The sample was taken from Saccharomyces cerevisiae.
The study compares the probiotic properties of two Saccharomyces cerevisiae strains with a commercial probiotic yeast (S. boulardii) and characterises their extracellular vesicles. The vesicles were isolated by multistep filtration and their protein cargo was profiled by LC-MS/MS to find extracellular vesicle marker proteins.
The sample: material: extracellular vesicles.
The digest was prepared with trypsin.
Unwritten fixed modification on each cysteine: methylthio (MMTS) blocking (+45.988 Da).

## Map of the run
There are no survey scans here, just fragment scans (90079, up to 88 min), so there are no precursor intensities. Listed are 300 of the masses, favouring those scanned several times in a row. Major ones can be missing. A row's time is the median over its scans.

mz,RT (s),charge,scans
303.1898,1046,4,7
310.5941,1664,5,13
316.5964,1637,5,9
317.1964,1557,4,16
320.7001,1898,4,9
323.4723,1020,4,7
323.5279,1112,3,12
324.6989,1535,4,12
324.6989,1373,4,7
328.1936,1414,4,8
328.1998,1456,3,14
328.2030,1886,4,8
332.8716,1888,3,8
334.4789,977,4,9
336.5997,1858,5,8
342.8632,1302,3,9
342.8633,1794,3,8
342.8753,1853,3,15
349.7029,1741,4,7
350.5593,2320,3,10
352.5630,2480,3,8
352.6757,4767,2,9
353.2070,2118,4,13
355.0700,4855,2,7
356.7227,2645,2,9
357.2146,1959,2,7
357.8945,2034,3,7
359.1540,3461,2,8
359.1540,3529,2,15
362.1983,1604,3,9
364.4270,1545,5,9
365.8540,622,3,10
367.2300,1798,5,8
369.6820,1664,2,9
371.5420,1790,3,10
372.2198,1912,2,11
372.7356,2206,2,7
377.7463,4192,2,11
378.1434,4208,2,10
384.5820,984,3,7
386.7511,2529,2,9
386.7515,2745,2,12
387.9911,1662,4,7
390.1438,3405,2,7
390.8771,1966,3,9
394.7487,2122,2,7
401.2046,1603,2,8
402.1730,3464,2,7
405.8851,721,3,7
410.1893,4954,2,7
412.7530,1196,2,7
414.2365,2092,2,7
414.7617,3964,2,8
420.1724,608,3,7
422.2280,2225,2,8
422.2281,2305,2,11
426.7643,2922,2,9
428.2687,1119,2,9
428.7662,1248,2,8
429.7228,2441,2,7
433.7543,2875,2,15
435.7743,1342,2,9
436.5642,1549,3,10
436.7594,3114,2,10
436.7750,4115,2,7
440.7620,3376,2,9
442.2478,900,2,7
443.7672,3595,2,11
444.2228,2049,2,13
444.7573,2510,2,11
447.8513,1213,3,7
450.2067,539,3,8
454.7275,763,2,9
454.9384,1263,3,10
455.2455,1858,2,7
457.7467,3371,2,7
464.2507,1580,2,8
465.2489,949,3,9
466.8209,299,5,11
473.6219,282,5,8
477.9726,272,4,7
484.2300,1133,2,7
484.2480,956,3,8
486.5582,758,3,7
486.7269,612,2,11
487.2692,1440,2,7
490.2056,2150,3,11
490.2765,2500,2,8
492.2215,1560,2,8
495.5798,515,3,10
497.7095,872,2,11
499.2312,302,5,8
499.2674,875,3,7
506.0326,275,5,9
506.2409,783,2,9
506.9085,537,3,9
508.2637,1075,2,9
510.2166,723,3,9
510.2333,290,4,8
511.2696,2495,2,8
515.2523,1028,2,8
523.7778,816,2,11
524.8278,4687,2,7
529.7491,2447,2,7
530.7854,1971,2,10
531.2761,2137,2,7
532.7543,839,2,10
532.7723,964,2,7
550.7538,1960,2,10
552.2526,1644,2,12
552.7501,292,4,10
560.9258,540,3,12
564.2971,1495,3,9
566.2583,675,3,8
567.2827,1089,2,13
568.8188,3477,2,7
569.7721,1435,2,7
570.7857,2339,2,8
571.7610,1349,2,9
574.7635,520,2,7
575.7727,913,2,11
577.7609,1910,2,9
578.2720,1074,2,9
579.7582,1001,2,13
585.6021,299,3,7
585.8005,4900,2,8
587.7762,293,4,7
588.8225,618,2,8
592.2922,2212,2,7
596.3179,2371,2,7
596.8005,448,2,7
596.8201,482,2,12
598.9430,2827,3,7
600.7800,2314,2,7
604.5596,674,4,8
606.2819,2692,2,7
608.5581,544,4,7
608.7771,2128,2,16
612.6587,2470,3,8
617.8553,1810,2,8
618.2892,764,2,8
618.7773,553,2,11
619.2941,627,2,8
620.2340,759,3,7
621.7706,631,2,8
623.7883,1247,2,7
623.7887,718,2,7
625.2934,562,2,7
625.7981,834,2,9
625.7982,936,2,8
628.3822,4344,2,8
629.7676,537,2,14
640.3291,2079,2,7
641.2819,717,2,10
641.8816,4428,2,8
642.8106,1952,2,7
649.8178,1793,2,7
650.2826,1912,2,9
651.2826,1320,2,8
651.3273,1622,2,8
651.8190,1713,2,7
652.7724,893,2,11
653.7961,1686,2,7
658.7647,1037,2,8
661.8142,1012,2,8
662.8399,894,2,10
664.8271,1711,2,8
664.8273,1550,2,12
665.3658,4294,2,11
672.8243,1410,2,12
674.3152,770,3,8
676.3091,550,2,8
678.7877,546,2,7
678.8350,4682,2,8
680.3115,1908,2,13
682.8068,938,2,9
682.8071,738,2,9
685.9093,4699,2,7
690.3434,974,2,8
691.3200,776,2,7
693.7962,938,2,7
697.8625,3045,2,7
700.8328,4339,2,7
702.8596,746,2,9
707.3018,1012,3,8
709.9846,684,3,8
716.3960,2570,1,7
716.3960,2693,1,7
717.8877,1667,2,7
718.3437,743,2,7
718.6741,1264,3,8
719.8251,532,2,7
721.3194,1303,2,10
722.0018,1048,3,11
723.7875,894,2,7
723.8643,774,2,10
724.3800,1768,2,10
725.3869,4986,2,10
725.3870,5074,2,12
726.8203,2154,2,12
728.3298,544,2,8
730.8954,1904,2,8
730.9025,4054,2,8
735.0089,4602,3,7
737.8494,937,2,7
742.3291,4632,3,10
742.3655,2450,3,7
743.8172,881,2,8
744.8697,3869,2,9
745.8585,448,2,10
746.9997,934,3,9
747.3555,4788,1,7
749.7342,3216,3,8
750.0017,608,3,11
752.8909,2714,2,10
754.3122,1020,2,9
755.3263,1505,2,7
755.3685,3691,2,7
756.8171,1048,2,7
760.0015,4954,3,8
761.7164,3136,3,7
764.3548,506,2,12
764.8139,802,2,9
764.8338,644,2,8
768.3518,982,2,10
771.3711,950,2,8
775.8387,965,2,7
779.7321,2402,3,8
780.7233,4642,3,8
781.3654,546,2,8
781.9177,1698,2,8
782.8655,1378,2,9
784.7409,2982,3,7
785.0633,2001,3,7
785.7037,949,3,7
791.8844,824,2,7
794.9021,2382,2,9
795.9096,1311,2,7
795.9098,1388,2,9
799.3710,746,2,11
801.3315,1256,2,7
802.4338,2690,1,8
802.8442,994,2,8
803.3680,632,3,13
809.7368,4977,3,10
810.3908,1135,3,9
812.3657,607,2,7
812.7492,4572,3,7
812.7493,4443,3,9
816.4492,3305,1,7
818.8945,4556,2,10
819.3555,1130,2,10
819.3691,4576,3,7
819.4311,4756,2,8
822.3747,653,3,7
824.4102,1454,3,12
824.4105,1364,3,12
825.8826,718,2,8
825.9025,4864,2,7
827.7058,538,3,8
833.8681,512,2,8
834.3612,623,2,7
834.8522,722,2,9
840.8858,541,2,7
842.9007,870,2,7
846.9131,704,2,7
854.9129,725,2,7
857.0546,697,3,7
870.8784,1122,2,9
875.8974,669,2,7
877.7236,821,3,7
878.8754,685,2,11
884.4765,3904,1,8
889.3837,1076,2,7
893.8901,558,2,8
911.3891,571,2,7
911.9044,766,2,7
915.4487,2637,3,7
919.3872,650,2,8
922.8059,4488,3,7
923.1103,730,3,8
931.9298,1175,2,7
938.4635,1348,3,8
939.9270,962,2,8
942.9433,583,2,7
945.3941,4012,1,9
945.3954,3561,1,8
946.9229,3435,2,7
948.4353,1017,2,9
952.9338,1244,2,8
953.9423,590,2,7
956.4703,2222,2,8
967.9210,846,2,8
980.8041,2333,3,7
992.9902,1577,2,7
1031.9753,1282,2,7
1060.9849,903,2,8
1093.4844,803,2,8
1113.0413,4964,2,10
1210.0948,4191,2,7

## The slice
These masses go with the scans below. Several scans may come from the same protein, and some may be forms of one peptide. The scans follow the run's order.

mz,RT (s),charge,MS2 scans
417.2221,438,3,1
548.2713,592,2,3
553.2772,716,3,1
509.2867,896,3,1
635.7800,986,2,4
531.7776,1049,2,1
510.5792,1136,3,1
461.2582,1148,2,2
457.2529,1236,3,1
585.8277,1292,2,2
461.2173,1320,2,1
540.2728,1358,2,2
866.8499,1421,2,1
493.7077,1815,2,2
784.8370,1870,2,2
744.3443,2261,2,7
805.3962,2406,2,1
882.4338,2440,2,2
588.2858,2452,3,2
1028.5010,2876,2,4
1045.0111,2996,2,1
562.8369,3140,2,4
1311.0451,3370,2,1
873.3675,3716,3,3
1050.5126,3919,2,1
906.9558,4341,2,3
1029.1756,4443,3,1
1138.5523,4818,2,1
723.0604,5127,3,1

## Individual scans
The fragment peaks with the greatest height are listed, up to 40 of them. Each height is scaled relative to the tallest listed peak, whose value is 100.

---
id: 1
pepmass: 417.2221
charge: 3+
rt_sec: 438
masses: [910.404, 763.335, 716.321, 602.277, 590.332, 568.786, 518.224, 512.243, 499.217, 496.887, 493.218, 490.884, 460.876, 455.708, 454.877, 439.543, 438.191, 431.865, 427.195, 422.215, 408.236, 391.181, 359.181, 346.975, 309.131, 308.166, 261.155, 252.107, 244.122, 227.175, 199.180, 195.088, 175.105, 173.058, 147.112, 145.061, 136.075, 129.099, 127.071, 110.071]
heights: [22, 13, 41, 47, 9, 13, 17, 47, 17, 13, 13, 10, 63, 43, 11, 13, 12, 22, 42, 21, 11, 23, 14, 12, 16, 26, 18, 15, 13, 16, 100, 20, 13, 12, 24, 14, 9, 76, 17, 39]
First choice: IIIGHNPDENK 99%
Protein: Large ribosomal subunit protein uL2B (RPL2B, P0CX46)
Peak labels:
ion	m/z
y1	147.112
y2	261.155
y5	602.277
y6	716.321
y7++	427.195
y8	910.404
y8++	455.708
y9++	512.243
y10++	568.786
b2	227.175
b8-NH3++	422.215
a2	199.180
int GH	195.088
int HN	252.107
int GHN	309.131
H immonium	110.071

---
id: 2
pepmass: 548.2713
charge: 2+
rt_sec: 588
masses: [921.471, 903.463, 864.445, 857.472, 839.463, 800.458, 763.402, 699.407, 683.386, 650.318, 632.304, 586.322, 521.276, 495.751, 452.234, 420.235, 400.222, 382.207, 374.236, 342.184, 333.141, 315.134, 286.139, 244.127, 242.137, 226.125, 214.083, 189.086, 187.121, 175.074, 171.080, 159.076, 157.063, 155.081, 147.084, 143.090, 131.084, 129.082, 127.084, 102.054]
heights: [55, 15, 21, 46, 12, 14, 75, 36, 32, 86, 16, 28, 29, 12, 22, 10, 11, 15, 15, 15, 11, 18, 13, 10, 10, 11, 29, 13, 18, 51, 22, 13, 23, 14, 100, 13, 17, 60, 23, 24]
First choice: SSGTLEM(+15.99)NLK 99%
Protein: Cell wall mannoprotein PIR1 (PIR1, Q03178)
Peak labels:
ion	m/z
y3	374.236
y4	521.276
y5	650.318
y6	763.402
y6++	382.207
y7	864.445
y8	921.471
b2	175.074
b4	333.141
y5-CH4SO	586.322
y5-H2O	632.304
y6-CH4SO	699.407
y8-CH4SO	857.472
y8-H2O	903.463
y8-H2O++	452.234
y9-H2O++	495.751
b2-H2O	157.063
b3-H2O	214.083
b4-H2O	315.134
int GT	159.076
E immonium	102.054

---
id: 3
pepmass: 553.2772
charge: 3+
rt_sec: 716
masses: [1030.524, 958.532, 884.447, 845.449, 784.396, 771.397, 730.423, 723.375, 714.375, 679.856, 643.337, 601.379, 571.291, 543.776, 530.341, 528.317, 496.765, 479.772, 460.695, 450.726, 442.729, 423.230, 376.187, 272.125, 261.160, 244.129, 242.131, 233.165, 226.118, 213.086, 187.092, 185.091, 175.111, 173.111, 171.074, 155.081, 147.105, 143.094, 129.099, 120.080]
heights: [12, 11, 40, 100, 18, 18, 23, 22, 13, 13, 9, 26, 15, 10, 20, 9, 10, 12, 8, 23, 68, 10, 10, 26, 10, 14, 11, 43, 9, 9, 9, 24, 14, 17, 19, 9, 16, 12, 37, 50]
First choice: DPSSIQFVHEENKK 90%
Protein: Glucan 1,3-beta-glucosidase I/II (EXG1, P23776)
Peak labels:
ion	m/z
y6	784.396
y8	1030.524
y11++	679.856
y12++	723.375
b2	213.086
y9-NH3++	571.291
y12-H2O++	714.375
a2	185.091
a3	272.125
F immonium	120.080

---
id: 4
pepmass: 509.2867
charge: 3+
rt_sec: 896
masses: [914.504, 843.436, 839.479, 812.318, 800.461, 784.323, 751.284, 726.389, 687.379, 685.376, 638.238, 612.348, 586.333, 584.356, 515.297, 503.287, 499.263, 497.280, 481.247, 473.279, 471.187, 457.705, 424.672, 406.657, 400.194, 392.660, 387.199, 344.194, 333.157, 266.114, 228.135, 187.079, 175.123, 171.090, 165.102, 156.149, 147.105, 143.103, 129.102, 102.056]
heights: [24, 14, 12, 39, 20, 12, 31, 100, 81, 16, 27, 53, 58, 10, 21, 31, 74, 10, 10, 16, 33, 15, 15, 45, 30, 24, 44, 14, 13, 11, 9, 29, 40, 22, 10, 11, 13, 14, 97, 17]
First choice: RAGDVLNLTAKPDR 99%
Protein: Bifunctional protein GAL10 (GAL10, P04397)
Peak labels:
ion	m/z
y3	387.199
y4	515.297
y5	586.333
y6	687.379
y6++	344.194
y7	800.461
y8	914.504
y13++	685.376
b4	400.194
b5	499.263
b6	612.348
b7	726.389
b8	839.479
y4-H2O	497.280
b5-H2O	481.247
a6	584.356
precursor-H2O+++	503.287
int LN	228.135

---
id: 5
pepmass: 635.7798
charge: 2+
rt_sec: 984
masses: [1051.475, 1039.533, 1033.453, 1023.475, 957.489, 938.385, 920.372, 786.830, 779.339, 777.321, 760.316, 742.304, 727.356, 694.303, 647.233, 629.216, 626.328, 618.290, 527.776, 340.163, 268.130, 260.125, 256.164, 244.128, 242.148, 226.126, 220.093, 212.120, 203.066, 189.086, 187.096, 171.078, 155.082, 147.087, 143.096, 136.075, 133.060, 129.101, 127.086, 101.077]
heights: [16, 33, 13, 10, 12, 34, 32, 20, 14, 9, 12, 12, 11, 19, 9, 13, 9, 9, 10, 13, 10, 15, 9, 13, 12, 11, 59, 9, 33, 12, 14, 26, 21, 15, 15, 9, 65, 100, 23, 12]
First choice: KYPNQCGTISN 90%
Protein: Glucan 1,3-beta-glucosidase I/II (EXG1, P23776)
Peak labels:
ion	m/z
y1	133.060
y2	220.093
b8	938.385
b9	1051.475
y2-NH3	203.066
b8-H2O	920.372
b9-H2O	1033.453
a9	1023.475
int PNQ	340.163
Y immonium	136.075

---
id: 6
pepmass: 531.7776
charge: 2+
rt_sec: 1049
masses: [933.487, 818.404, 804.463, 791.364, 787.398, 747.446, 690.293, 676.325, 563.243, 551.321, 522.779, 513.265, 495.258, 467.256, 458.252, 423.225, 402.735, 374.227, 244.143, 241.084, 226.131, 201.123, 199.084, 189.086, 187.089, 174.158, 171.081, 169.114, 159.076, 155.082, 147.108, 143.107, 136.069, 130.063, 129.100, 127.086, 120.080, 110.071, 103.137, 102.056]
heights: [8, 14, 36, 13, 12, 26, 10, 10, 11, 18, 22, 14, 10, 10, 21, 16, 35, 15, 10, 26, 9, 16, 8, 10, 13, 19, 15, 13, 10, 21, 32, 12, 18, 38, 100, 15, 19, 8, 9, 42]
First choice: (+42.01)-SEGPVKFEK 99%
Protein: Glucose-6-phosphate 1-dehydrogenase (ZWF1, P11412)
Peak labels:
ion	m/z
y3	423.225
y4	551.321
y6	747.446
y6++	374.227
y7	804.463
y7++	402.735
y8++	467.256
b7	787.398
y8-H2O++	458.252
b2-H2O	241.084
a1	102.056
precursor-H2O++	522.779
int GP-CO	127.086
int GP	155.082
F immonium	120.080

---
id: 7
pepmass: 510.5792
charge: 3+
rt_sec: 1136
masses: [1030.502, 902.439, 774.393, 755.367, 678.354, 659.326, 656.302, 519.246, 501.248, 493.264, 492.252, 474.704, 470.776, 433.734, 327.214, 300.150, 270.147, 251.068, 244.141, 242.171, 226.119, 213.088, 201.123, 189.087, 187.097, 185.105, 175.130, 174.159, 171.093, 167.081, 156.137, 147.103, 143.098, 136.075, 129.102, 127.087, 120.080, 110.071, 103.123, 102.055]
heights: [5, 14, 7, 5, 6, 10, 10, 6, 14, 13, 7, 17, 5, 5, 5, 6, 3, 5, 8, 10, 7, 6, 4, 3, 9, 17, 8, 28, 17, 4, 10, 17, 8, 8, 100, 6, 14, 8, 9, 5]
Relative to scan 3, the neutral mass is about 128.09 Da lighter. Shared peaks include that scan's b2. Shifted by that mass, divided by the ion's charge: scan 3's y6 to 656.302 (y5 here), y8 to 902.439 (y7 here), y12++ to 659.326 (y11++ here).
First choice: DPSSIQFVHEENK 99%
Protein: Glucan 1,3-beta-glucosidase I/II (EXG1, P23776)
Peak labels:
ion	m/z
y4	519.246
y5	656.302
y6	755.367
y7	902.439
y8	1030.502
y11++	659.326
b2	213.088
y1-H2O	129.102
E immonium	102.055
H immonium	110.071
F immonium	120.080

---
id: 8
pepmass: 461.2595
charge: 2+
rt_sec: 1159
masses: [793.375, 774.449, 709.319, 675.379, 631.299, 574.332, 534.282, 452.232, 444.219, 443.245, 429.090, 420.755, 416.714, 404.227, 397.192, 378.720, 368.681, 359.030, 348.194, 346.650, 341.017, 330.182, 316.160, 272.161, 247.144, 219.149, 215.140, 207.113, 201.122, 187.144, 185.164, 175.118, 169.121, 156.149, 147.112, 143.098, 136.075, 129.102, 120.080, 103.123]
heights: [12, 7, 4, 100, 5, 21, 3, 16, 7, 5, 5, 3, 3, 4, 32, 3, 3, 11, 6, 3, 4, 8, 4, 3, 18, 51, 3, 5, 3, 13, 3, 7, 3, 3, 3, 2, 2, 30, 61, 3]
First choice: FVTIGAGTR 99%
Protein: Bifunctional protein GAL10 (GAL10, P04397)
Peak labels:
ion	m/z
y1	175.118
y4	404.227
y6	574.332
y7	675.379
y8	774.449
b2	247.144
b3	348.194
y3-NH3	316.160
y5-NH3	444.219
y8-H2O++	378.720
b3-H2O	330.182
a2	219.149
int TI-CO	187.144
int VT	201.122
int TI	215.140
int TIG	272.161
F immonium	120.080

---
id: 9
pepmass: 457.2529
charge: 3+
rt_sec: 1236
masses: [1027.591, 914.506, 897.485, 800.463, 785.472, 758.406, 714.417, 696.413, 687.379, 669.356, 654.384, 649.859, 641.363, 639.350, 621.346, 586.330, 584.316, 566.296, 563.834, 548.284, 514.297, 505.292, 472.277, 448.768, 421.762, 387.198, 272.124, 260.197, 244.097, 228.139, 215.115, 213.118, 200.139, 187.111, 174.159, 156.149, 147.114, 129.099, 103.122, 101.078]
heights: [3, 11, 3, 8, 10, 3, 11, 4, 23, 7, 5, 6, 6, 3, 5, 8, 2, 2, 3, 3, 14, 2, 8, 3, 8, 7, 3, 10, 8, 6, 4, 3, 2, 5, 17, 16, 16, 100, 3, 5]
Relative to scan 4, the neutral mass is about 156.10 Da lighter. The peaks in common include scan 4's y3, y5, y6, y7 and y8.
First choice: AGDVLNLTAKPDR 99%
Protein: Bifunctional protein GAL10 (GAL10, P04397)
Peak labels:
ion	m/z
y3	387.198
y5	586.330
y6	687.379
y7	800.463
y8	914.506
y9	1027.591
y9++	514.297
y10++	563.834
y11++	621.346
y12++	649.859
y8-NH3	897.485
y9-H2O++	505.292
int GDV	272.124

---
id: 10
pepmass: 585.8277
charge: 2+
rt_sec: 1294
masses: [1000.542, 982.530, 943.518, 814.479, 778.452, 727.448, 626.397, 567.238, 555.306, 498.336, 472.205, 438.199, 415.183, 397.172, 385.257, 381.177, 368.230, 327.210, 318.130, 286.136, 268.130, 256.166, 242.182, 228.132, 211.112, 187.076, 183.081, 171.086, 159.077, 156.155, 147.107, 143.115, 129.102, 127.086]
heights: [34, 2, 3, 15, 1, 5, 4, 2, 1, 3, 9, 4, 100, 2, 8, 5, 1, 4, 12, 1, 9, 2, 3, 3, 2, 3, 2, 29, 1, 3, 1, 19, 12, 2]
First choice: AVGESTQIPLR 99%
Protein: Bifunctional protein GAL10 (GAL10, P04397)
Peak labels:
ion	m/z
y3	385.257
y4	498.336
y5	626.397
y6	727.448
y7	814.479
y8	943.518
y9	1000.542
b3	228.132
y3-NH3	368.230
y9-H2O	982.530
a2	143.115
int EST	318.130

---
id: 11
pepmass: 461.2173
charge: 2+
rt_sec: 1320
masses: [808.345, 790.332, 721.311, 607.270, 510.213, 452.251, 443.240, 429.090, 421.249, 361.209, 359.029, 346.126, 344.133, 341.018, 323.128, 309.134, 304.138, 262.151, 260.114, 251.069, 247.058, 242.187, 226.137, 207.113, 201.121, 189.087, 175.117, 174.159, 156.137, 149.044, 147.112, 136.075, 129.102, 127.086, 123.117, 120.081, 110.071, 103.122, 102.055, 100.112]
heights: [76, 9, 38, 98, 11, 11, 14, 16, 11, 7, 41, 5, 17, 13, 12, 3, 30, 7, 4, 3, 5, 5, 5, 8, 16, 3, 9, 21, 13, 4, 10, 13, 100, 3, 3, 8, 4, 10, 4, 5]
First choice: ISNPCVSR 99%
Peak labels:
ion	m/z
y1	175.117
y2	262.151
y4	510.213
y5	607.270
y5++	304.138
y6	721.311
y7	808.345
b2	201.121
y7-H2O	790.332
int PC	247.058
int PCV	346.126

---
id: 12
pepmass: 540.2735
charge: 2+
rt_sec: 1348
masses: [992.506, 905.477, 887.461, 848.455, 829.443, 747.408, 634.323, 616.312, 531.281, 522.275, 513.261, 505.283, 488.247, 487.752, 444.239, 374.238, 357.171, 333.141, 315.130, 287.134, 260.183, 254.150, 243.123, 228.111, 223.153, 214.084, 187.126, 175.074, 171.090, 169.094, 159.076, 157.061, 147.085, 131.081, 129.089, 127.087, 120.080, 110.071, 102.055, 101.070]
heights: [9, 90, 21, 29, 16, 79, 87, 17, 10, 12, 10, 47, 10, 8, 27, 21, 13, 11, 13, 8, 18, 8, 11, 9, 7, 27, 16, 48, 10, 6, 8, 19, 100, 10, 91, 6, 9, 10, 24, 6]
Compared with scan 2, this peptide measures about 16.00 Da lighter. Shared peaks include that scan's b2, b4 and y3. Shifted by that mass: that scan's y4 to 505.283, y5 to 634.323, y6 to 747.408, y7 to 848.455, y8 to 905.477.
First choice: SSGTLEMNLK 99%
Protein: Cell wall mannoprotein PIR1 (PIR1, Q03178)
Peak labels:
ion	m/z
y3	374.238
y4	505.283
y5	634.323
y6	747.408
y7	848.455
y8	905.477
y9	992.506
b2	175.074
b4	333.141
y5-H2O	616.312
y8-H2O	887.461
y8-H2O++	444.239
y9-H2O++	487.752
b2-H2O	157.061
b3-H2O	214.084
b4-H2O	315.130
int GT-CO	131.081
int GT	159.076
E immonium	102.055

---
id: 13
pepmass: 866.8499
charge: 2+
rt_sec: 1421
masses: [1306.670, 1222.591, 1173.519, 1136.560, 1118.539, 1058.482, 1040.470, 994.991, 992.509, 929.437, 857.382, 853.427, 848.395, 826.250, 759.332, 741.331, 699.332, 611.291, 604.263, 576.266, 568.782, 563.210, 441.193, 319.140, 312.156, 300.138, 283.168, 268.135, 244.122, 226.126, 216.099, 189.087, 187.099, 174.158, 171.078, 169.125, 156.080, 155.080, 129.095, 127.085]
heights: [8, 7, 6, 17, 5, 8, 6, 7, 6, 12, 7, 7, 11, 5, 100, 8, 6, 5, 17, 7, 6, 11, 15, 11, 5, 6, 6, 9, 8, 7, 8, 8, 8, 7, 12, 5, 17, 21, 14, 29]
First choice: TNDDNDEGIPVDEYH 99%
Protein: Glucan 1,3-beta-glucosidase I/II (EXG1, P23776)
Peak labels:
ion	m/z
y2	319.140
y4	563.210
y6	759.332
y8	929.437
y9	1058.482
y10	1173.519
b2	216.099
y9-H2O	1040.470
int PVD	312.156
int PVDEY	604.263

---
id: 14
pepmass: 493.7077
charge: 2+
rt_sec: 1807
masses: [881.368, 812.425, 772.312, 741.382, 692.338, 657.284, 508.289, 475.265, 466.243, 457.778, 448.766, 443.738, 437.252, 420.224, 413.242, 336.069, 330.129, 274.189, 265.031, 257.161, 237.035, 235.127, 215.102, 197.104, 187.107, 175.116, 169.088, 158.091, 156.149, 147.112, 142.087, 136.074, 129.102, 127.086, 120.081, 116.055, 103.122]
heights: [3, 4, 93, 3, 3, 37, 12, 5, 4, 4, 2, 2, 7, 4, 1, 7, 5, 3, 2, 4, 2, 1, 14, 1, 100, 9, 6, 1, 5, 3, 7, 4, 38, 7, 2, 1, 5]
First choice: DVDCAYVR 99%
Peak labels:
ion	m/z
y1	175.116
y2	274.189
y3	437.252
y4	508.289
y5	657.284
y6	772.312
b2	215.102
b3	330.129
y1-NH3	158.091
y2-NH3	257.161
y3-NH3	420.224
a2	187.107
int DC-CO	237.035
int DC	265.031
int DCA	336.069
Y immonium	136.074

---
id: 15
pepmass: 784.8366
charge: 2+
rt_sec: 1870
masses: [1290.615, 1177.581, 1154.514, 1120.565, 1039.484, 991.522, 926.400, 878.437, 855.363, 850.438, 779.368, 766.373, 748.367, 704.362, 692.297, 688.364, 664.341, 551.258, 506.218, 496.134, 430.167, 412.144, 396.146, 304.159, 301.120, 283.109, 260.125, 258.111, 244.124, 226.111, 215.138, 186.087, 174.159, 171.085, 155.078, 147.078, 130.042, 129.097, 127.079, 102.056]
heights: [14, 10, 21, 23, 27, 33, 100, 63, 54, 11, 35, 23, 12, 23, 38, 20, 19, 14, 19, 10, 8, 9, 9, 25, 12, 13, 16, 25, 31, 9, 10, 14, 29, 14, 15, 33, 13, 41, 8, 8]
First choice: ANNDDIAYWSDER 99%
Protein: Glucan 1,3-beta-glucosidase I/II (EXG1, P23776)
Peak labels:
ion	m/z
y2	304.159
y4	506.218
y5	692.297
y6	855.363
y7	926.400
y8	1039.484
y9	1154.514
b2	186.087
E immonium	102.056

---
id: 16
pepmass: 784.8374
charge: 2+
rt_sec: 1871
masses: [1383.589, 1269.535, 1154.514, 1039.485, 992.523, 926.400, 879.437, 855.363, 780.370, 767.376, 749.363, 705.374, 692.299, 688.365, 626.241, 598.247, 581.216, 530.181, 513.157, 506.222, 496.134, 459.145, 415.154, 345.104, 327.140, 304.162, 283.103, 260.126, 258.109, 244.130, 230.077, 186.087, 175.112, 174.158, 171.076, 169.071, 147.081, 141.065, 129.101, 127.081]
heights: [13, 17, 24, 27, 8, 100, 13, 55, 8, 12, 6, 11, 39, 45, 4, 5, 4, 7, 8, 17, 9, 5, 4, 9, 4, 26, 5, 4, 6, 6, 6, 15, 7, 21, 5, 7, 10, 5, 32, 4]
Same precursor as scan 15 and at about the same time. Recurring here: that scan's b2, y2, y4, y5, y6, y7, y8 and y9.
First choice: ANNDDIAYWSDER 99%
Protein: Glucan 1,3-beta-glucosidase I/II (EXG1, P23776)
Peak labels:
ion	m/z
y2	304.162
y4	506.222
y5	692.299
y6	855.363
y7	926.400
y8	1039.485
y9	1154.514
y10	1269.535
y11	1383.589
b2	186.087
b4	415.154
b5	530.181
b3-NH3	283.103
b5-NH3	513.157
b6-NH3	626.241
int ND	230.077
int NDD	345.104
int NNDD	459.145

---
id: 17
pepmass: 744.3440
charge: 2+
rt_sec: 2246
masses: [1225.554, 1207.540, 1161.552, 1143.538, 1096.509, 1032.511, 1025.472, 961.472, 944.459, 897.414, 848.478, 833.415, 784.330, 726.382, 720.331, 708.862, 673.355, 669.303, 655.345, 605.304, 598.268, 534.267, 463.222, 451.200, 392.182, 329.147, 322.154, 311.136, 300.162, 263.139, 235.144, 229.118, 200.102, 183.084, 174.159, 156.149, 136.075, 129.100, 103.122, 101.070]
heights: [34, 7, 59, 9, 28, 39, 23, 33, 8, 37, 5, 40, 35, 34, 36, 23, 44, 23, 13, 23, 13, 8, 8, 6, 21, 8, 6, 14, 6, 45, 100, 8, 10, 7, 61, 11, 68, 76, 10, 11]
First choice: YVEAQLDAFEM(+15.99)R 99%
Protein: Glucan 1,3-beta-glucosidase I/II (EXG1, P23776)
Peak labels:
ion	m/z
y2	322.154
y3	451.200
y4	598.268
y5	669.303
y6	784.330
y7	897.414
y8	1025.472
y9	1096.509
y10	1225.554
b2	263.139
b3	392.182
b4	463.222
y4-CH4SO	534.267
y5-CH4SO	605.304
y6-CH4SO	720.331
y7-CH4SO	833.415
y8-CH4SO	961.472
y9-CH4SO	1032.511
y10-CH4SO	1161.552
y10-H2O	1207.540
a2	235.144
int AQ	200.102
int VE	229.118
int EAQ-H2O	311.136
int EAQ	329.147
Q immonium	101.070
Y immonium	136.075

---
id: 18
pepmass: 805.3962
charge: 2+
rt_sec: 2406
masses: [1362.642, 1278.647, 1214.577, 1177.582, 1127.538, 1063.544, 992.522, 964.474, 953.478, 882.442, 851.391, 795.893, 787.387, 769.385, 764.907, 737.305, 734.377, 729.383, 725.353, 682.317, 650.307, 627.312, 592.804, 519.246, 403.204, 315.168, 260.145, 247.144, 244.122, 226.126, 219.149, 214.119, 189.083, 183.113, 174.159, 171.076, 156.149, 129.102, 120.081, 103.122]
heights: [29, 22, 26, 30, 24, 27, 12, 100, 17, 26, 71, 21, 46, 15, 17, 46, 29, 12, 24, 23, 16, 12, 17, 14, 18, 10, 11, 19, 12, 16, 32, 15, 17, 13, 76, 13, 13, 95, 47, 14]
First choice: FVFSSSATVYGDATR isolated at M+2 99%
Protein: Bifunctional protein GAL10 (GAL10, P04397)
Peak labels:
ion	m/z
y5	519.246
y6	682.317
y8	882.442
y9	953.478
y11	1127.538
y12	1214.577
b2	247.144
a2	219.149
precursor-NH3++	795.893
F immonium	120.081

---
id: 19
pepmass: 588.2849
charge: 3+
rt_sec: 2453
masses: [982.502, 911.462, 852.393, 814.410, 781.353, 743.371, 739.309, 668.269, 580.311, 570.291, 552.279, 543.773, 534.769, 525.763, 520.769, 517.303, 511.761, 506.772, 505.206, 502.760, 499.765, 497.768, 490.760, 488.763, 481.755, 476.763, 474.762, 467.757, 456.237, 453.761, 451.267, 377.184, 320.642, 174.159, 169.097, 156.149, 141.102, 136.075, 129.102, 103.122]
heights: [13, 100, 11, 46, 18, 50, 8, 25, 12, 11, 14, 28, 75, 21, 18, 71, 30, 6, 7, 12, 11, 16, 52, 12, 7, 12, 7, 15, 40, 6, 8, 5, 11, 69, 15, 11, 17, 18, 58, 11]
First choice: M(+15.99)KNDYLAPAYEYLR 99%
Protein: Glucan 1,3-beta-glucosidase I/II (EXG1, P23776)
Peak labels:
ion	m/z
y3	451.267
y4	580.311
y5	743.371
y6	814.410
y7	911.462
y7++	456.237
y8	982.502
b4	505.206
b5	668.269
b6	781.353
b7	852.393
Y immonium	136.075

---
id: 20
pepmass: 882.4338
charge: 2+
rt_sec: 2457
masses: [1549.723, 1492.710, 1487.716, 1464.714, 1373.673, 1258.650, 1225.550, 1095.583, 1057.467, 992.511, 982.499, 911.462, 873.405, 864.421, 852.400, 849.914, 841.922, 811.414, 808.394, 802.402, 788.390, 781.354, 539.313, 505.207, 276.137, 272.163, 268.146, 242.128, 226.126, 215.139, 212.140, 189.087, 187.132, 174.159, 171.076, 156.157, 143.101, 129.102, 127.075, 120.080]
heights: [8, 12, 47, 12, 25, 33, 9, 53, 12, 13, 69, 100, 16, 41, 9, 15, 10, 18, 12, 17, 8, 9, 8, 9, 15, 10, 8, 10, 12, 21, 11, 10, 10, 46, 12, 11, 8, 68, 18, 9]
First choice: M(+15.99)KNDYLAPAYEYLR isolated at M+1 99%
Protein: Glucan 1,3-beta-glucosidase I/II (EXG1, P23776)
Peak labels:
ion	m/z
y7	911.462
y8	982.499
y9	1095.583
y10	1258.650
y11	1373.673
y12	1487.716
b2	276.137
b4	505.207
b6	781.354
b2-CH4SO	212.140
b7-CH4SO	788.390

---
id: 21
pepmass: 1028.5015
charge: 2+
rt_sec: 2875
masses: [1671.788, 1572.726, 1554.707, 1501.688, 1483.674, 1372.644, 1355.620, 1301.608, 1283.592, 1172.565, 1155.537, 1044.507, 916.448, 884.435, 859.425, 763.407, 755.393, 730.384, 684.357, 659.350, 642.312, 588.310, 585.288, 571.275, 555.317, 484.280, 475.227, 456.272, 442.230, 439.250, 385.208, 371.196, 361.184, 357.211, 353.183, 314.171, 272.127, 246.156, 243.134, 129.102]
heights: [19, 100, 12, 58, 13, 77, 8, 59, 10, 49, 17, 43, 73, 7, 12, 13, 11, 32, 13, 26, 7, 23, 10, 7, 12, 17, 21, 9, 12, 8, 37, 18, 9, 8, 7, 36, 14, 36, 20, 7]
First choice: LEAAVAEAEQQGEAALNDAR 99%
Peak labels:
ion	m/z
y2	246.156
y3	361.184
y4	475.227
y5	588.310
y6	659.350
y7	730.384
y8	859.425
y9	916.448
y10	1044.507
y11	1172.565
y12	1301.608
y13	1372.644
y14	1501.688
y15	1572.726
y16	1671.788
b2	243.134
b3	314.171
b4	385.208
b5	484.280
b6	555.317
b7	684.357
b8	755.393
b9	884.435
y11-NH3	1155.537
y12-H2O	1283.592
y13-NH3	1355.620
y14-H2O	1483.674
y15-H2O	1554.707
a4	357.211
int EAAV	371.196

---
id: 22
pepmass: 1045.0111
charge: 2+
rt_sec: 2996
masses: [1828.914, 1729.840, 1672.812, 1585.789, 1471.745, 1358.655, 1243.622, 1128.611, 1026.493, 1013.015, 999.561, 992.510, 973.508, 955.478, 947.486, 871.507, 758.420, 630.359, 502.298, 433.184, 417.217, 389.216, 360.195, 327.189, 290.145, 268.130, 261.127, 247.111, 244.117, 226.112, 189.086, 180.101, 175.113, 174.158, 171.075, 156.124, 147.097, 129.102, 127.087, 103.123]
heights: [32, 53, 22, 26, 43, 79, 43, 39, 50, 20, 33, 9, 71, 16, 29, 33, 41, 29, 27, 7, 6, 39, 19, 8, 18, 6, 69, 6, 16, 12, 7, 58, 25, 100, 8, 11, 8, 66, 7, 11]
First choice: IM(+15.99)VGSNLDDEQLQQIVDR 99%
Protein: Calcineurin subunit B (CNB1, P25296)
Peak labels:
ion	m/z
y2	290.145
y3	389.216
y4	502.298
y5	630.359
y6	758.420
y7	871.507
y8	999.561
y9	1128.611
y10	1243.622
y11	1358.655
y12	1471.745
y13	1585.789
y14	1672.812
y15	1729.840
y16	1828.914
b2	261.127
b3	360.195
b4	417.217
precursor-CH4SO++	1013.015
int M(+15.99)V	247.111

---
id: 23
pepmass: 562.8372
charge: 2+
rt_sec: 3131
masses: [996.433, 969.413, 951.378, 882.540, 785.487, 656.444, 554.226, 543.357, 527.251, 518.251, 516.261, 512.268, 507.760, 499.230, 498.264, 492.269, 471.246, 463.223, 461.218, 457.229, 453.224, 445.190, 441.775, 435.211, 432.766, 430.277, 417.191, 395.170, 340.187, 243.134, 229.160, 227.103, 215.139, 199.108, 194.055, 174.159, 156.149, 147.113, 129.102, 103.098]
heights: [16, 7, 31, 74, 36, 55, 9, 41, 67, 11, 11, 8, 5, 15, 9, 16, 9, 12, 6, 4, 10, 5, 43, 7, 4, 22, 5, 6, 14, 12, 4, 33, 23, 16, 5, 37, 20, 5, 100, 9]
First choice: LEPEIIAALR 99%
Protein: Cell wall mannoprotein (TIR3, A6ZVQ6)
Peak labels:
ion	m/z
y4	430.277
y5	543.357
y6	656.444
y7	785.487
y8	882.540
y8++	441.775
b2	243.134
b3	340.187
y8-H2O++	432.766
a2	215.139

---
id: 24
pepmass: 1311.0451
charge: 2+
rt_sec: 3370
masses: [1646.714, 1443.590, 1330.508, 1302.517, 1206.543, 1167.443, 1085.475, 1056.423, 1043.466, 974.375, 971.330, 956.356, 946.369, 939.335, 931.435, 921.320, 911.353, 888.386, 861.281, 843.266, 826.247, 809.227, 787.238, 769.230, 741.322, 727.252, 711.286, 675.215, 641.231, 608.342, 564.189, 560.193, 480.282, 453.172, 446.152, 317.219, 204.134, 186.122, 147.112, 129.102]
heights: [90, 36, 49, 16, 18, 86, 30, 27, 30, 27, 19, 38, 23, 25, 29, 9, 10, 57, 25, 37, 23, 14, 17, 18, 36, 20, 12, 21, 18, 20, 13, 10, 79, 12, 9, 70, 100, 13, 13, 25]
First choice: TNDDNDEGIPVDEYHFCQYLGK isolated at M+3 90%
Protein: Glucan 1,3-beta-glucosidase I/II (EXG1, P23776)
Peak labels:
ion	m/z
y1	147.112
y2	204.134
y3	317.219
y4	480.282
y5	608.342
b4	446.152
b5	560.193
b6	675.215
b8	861.281
b9	974.375
y1-H2O	129.102
y2-H2O	186.122
b7-NH3	787.238
b8-H2O	843.266
b9-H2O	956.356
a9	946.369
int PVDEYH	741.322

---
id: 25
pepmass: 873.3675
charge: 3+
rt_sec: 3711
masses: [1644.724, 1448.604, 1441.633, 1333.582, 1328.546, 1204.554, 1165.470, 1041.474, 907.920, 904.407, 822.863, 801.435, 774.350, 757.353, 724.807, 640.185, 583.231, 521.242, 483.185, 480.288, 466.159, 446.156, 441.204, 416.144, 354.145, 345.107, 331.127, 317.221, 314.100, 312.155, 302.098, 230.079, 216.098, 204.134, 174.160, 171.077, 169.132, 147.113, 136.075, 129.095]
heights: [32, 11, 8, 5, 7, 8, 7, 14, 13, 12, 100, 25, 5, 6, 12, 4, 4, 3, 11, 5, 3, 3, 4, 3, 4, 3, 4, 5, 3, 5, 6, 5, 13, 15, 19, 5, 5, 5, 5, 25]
Against scan 13, the neutral mass is about 885.40 Da heavier. The peaks in common include that scan's b2. Moved by the same mass: that scan's y2 to 1204.554 (y9 here), y4 to 1448.604 (y11 here), y6 to 1644.724 (y13 here).
First choice: TNDDNDEGIPVDEYHFCQYLGK 99%
Protein: Glucan 1,3-beta-glucosidase I/II (EXG1, P23776)
Peak labels:
ion	m/z
y1	147.113
y2	204.134
y3	317.221
y4	480.288
y6	757.353
y7	904.407
y8	1041.474
y8++	521.242
y9	1204.554
y10	1333.582
y11	1448.604
y11++	724.807
y12++	774.350
y13	1644.724
y13++	822.863
y15++	907.920
b2	216.098
b3	331.127
b4	446.156
b3-NH3	314.100
int ND	230.079
int DEG	302.098
int PVD	312.155
int NDD	345.107
int NDEG	416.144
int PVDE	441.204
Y immonium	136.075

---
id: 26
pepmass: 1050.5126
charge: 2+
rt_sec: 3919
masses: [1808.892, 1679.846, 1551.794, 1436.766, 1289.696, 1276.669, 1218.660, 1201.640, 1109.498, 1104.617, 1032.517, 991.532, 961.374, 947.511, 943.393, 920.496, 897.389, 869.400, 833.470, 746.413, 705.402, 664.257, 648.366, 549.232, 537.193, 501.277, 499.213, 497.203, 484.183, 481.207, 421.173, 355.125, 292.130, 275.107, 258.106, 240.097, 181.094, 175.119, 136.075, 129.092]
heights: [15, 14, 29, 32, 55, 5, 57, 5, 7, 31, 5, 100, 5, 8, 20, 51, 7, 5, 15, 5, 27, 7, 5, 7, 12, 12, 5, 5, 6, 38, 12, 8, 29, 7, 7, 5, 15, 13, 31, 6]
First choice: YQEQDFANIASQGFNLVR 99%
Protein: Glucan 1,3-beta-glucosidase I/II (EXG1, P23776)
Peak labels:
ion	m/z
y1	175.119
y6	705.402
y7	833.470
y8	920.496
y9	991.532
y10	1104.617
y11	1218.660
y12	1289.696
y13	1436.766
y14	1551.794
y15	1679.846
y16	1808.892
b2	292.130
b3	421.173
b4	549.232
b5	664.257
b9	1109.498
y11-NH3	1201.640
int QE-H2O	240.097
int QE	258.106
Y immonium	136.075

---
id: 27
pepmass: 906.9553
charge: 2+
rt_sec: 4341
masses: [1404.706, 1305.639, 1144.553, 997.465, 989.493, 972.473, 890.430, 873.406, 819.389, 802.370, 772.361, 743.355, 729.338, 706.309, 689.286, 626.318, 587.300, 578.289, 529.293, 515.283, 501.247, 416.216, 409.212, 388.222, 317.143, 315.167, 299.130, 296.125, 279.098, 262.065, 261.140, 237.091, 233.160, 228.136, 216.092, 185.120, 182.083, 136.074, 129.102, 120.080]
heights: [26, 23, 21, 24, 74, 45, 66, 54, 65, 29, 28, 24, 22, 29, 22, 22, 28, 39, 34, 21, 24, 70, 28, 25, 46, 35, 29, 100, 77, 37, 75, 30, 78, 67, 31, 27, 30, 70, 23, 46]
First choice: FLEDSNLAVTTNVLNY 99%
Protein: Glucan 1,3-beta-glucosidase I/II (EXG1, P23776)
Peak labels:
ion	m/z
y1	182.083
y2	296.125
y3	409.212
b6	706.309
b7	819.389
b8	890.430
b9	989.493
b12	1305.639
b13	1404.706
y2-NH3	279.098
b6-NH3	689.286
b7-NH3	802.370
b8-NH3	873.406
b9-NH3	972.473
int NL	228.136
int SNL	315.167
int VTTN	416.216
F immonium	120.080
Y immonium	136.074

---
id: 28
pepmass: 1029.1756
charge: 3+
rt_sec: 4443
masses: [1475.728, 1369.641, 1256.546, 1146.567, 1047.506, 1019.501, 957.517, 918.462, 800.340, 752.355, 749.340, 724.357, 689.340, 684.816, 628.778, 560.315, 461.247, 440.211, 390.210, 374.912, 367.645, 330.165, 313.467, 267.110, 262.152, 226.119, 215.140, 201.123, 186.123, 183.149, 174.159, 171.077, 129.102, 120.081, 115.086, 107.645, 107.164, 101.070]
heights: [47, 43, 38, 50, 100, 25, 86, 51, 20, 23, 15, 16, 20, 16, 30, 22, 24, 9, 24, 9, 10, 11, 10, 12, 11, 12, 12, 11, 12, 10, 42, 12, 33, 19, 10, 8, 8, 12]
First choice: EHVSEGIENNFLQITDLVETQEVAGASR 90%
Protein: Cruciform DNA-recognizing protein 1 (CRP1, P38845)
Peak labels:
ion	m/z
y2	262.152
y4	390.210
y5	461.247
y6	560.315
y9	918.462
y10	1047.506
y11	1146.567
y14	1475.728
b2	267.110
b7	752.355
b11	1256.546
b11++	628.778
b12	1369.641
b13++	749.340
a7	724.357
int IT	215.140
int ITD	330.165
Q immonium	101.070
F immonium	120.081

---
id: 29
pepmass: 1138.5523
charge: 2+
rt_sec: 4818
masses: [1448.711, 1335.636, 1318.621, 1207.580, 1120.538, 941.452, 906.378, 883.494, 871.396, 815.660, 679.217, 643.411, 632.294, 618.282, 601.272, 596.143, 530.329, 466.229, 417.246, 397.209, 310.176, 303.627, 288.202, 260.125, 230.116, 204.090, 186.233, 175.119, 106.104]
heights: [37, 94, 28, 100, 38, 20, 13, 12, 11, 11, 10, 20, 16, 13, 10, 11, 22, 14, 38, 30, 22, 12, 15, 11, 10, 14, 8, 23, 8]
First choice: (-17.03)-QVVSSSEQLQSCQAEIIELR 99%
Peak labels:
ion	m/z
y1	175.119
y2	288.202
y3	417.246
y4	530.329
y5	643.411
y9	1120.538
y10	1207.580
y11	1335.636
y12	1448.711
b3	310.176
b4	397.209
b9	941.452
y11-NH3	1318.621
b5-H2O	466.229

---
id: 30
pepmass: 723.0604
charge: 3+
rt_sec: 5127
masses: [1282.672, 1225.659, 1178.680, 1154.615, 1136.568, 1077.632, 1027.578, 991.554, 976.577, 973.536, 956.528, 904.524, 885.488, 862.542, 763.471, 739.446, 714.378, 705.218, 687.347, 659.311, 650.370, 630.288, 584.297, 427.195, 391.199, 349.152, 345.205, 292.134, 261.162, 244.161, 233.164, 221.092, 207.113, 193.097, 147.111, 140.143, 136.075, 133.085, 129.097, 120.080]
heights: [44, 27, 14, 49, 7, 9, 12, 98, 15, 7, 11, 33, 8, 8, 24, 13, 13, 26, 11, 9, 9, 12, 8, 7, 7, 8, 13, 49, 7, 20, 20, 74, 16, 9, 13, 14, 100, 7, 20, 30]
First choice: FLEDSNLAVTTNVLNYILK 90%
Protein: Glucan 1,3-beta-glucosidase I/II (EXG1, P23776)
Peak labels:
ion	m/z
y1	147.111
y6	763.471
y7	862.542
y8	976.577
y9	1077.632
y10	1178.680
b2	261.162
a2	233.164
int LNY	391.199
F immonium	120.080
Y immonium	136.075

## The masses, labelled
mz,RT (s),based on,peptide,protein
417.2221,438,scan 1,IIIGHNPDENK,RPL2B
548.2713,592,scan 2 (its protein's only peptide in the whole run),SSGTLEM(+15.99)NLK,PIR1 (rests on one peptide)
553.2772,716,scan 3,DPSSIQFVHEENKK,EXG1
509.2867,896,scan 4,RAGDVLNLTAKPDR,GAL10
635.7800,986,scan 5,KYPNQCGTISN,EXG1
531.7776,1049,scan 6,(+42.01)-SEGPVKFEK,ZWF1
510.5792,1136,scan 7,DPSSIQFVHEENK,EXG1
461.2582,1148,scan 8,FVTIGAGTR,GAL10
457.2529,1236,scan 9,AGDVLNLTAKPDR,GAL10
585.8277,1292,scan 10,AVGESTQIPLR,GAL10
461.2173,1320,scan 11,ISNPCVSR,-
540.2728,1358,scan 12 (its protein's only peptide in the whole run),SSGTLEMNLK,PIR1 (rests on one peptide)
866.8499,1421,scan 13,TNDDNDEGIPVDEYH,EXG1
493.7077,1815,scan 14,DVDCAYVR,-
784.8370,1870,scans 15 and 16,ANNDDIAYWSDER,EXG1
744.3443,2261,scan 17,YVEAQLDAFEM(+15.99)R,EXG1
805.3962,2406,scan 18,FVFSSSATVYGDATR isolated at M+2,GAL10
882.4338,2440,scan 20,M(+15.99)KNDYLAPAYEYLR isolated at M+1,EXG1
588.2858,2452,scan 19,M(+15.99)KNDYLAPAYEYLR,EXG1
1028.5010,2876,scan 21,LEAAVAEAEQQGEAALNDAR,-
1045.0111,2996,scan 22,IM(+15.99)VGSNLDDEQLQQIVDR,CNB1
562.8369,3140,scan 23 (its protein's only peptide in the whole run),LEPEIIAALR,TIR3 (rests on one peptide)
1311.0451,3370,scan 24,TNDDNDEGIPVDEYHFCQYLGK isolated at M+3,EXG1
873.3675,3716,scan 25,TNDDNDEGIPVDEYHFCQYLGK,EXG1
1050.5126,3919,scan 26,YQEQDFANIASQGFNLVR,EXG1
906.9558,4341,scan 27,FLEDSNLAVTTNVLNY,EXG1
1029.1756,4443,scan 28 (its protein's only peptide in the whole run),EHVSEGIENNFLQITDLVETQEVAGASR,CRP1 (rests on one peptide)
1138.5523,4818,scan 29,(-17.03)-QVVSSSEQLQSCQAEIIELR,-
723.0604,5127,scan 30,FLEDSNLAVTTNVLNYILK,EXG1

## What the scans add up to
- Scans 3, 5, 7, 13, 15, 16, 17, 19, 20, 24, 25, 26, 27 and 30: 11 peptides of Glucan 1,3-beta-glucosidase I/II (EXG1, P23776). These scans cover residues 26-39, 78-99, 114-131, 195-213, 243-256, 373-385, 392-403 and 438-448 of its 448 residues.
- Scans 4, 8, 9, 10 and 18: 5 peptides of Bifunctional protein GAL10 (GAL10, P04397). These scans cover residues 96-106, 130-144, 311-324 and 375-383 of its 699 residues.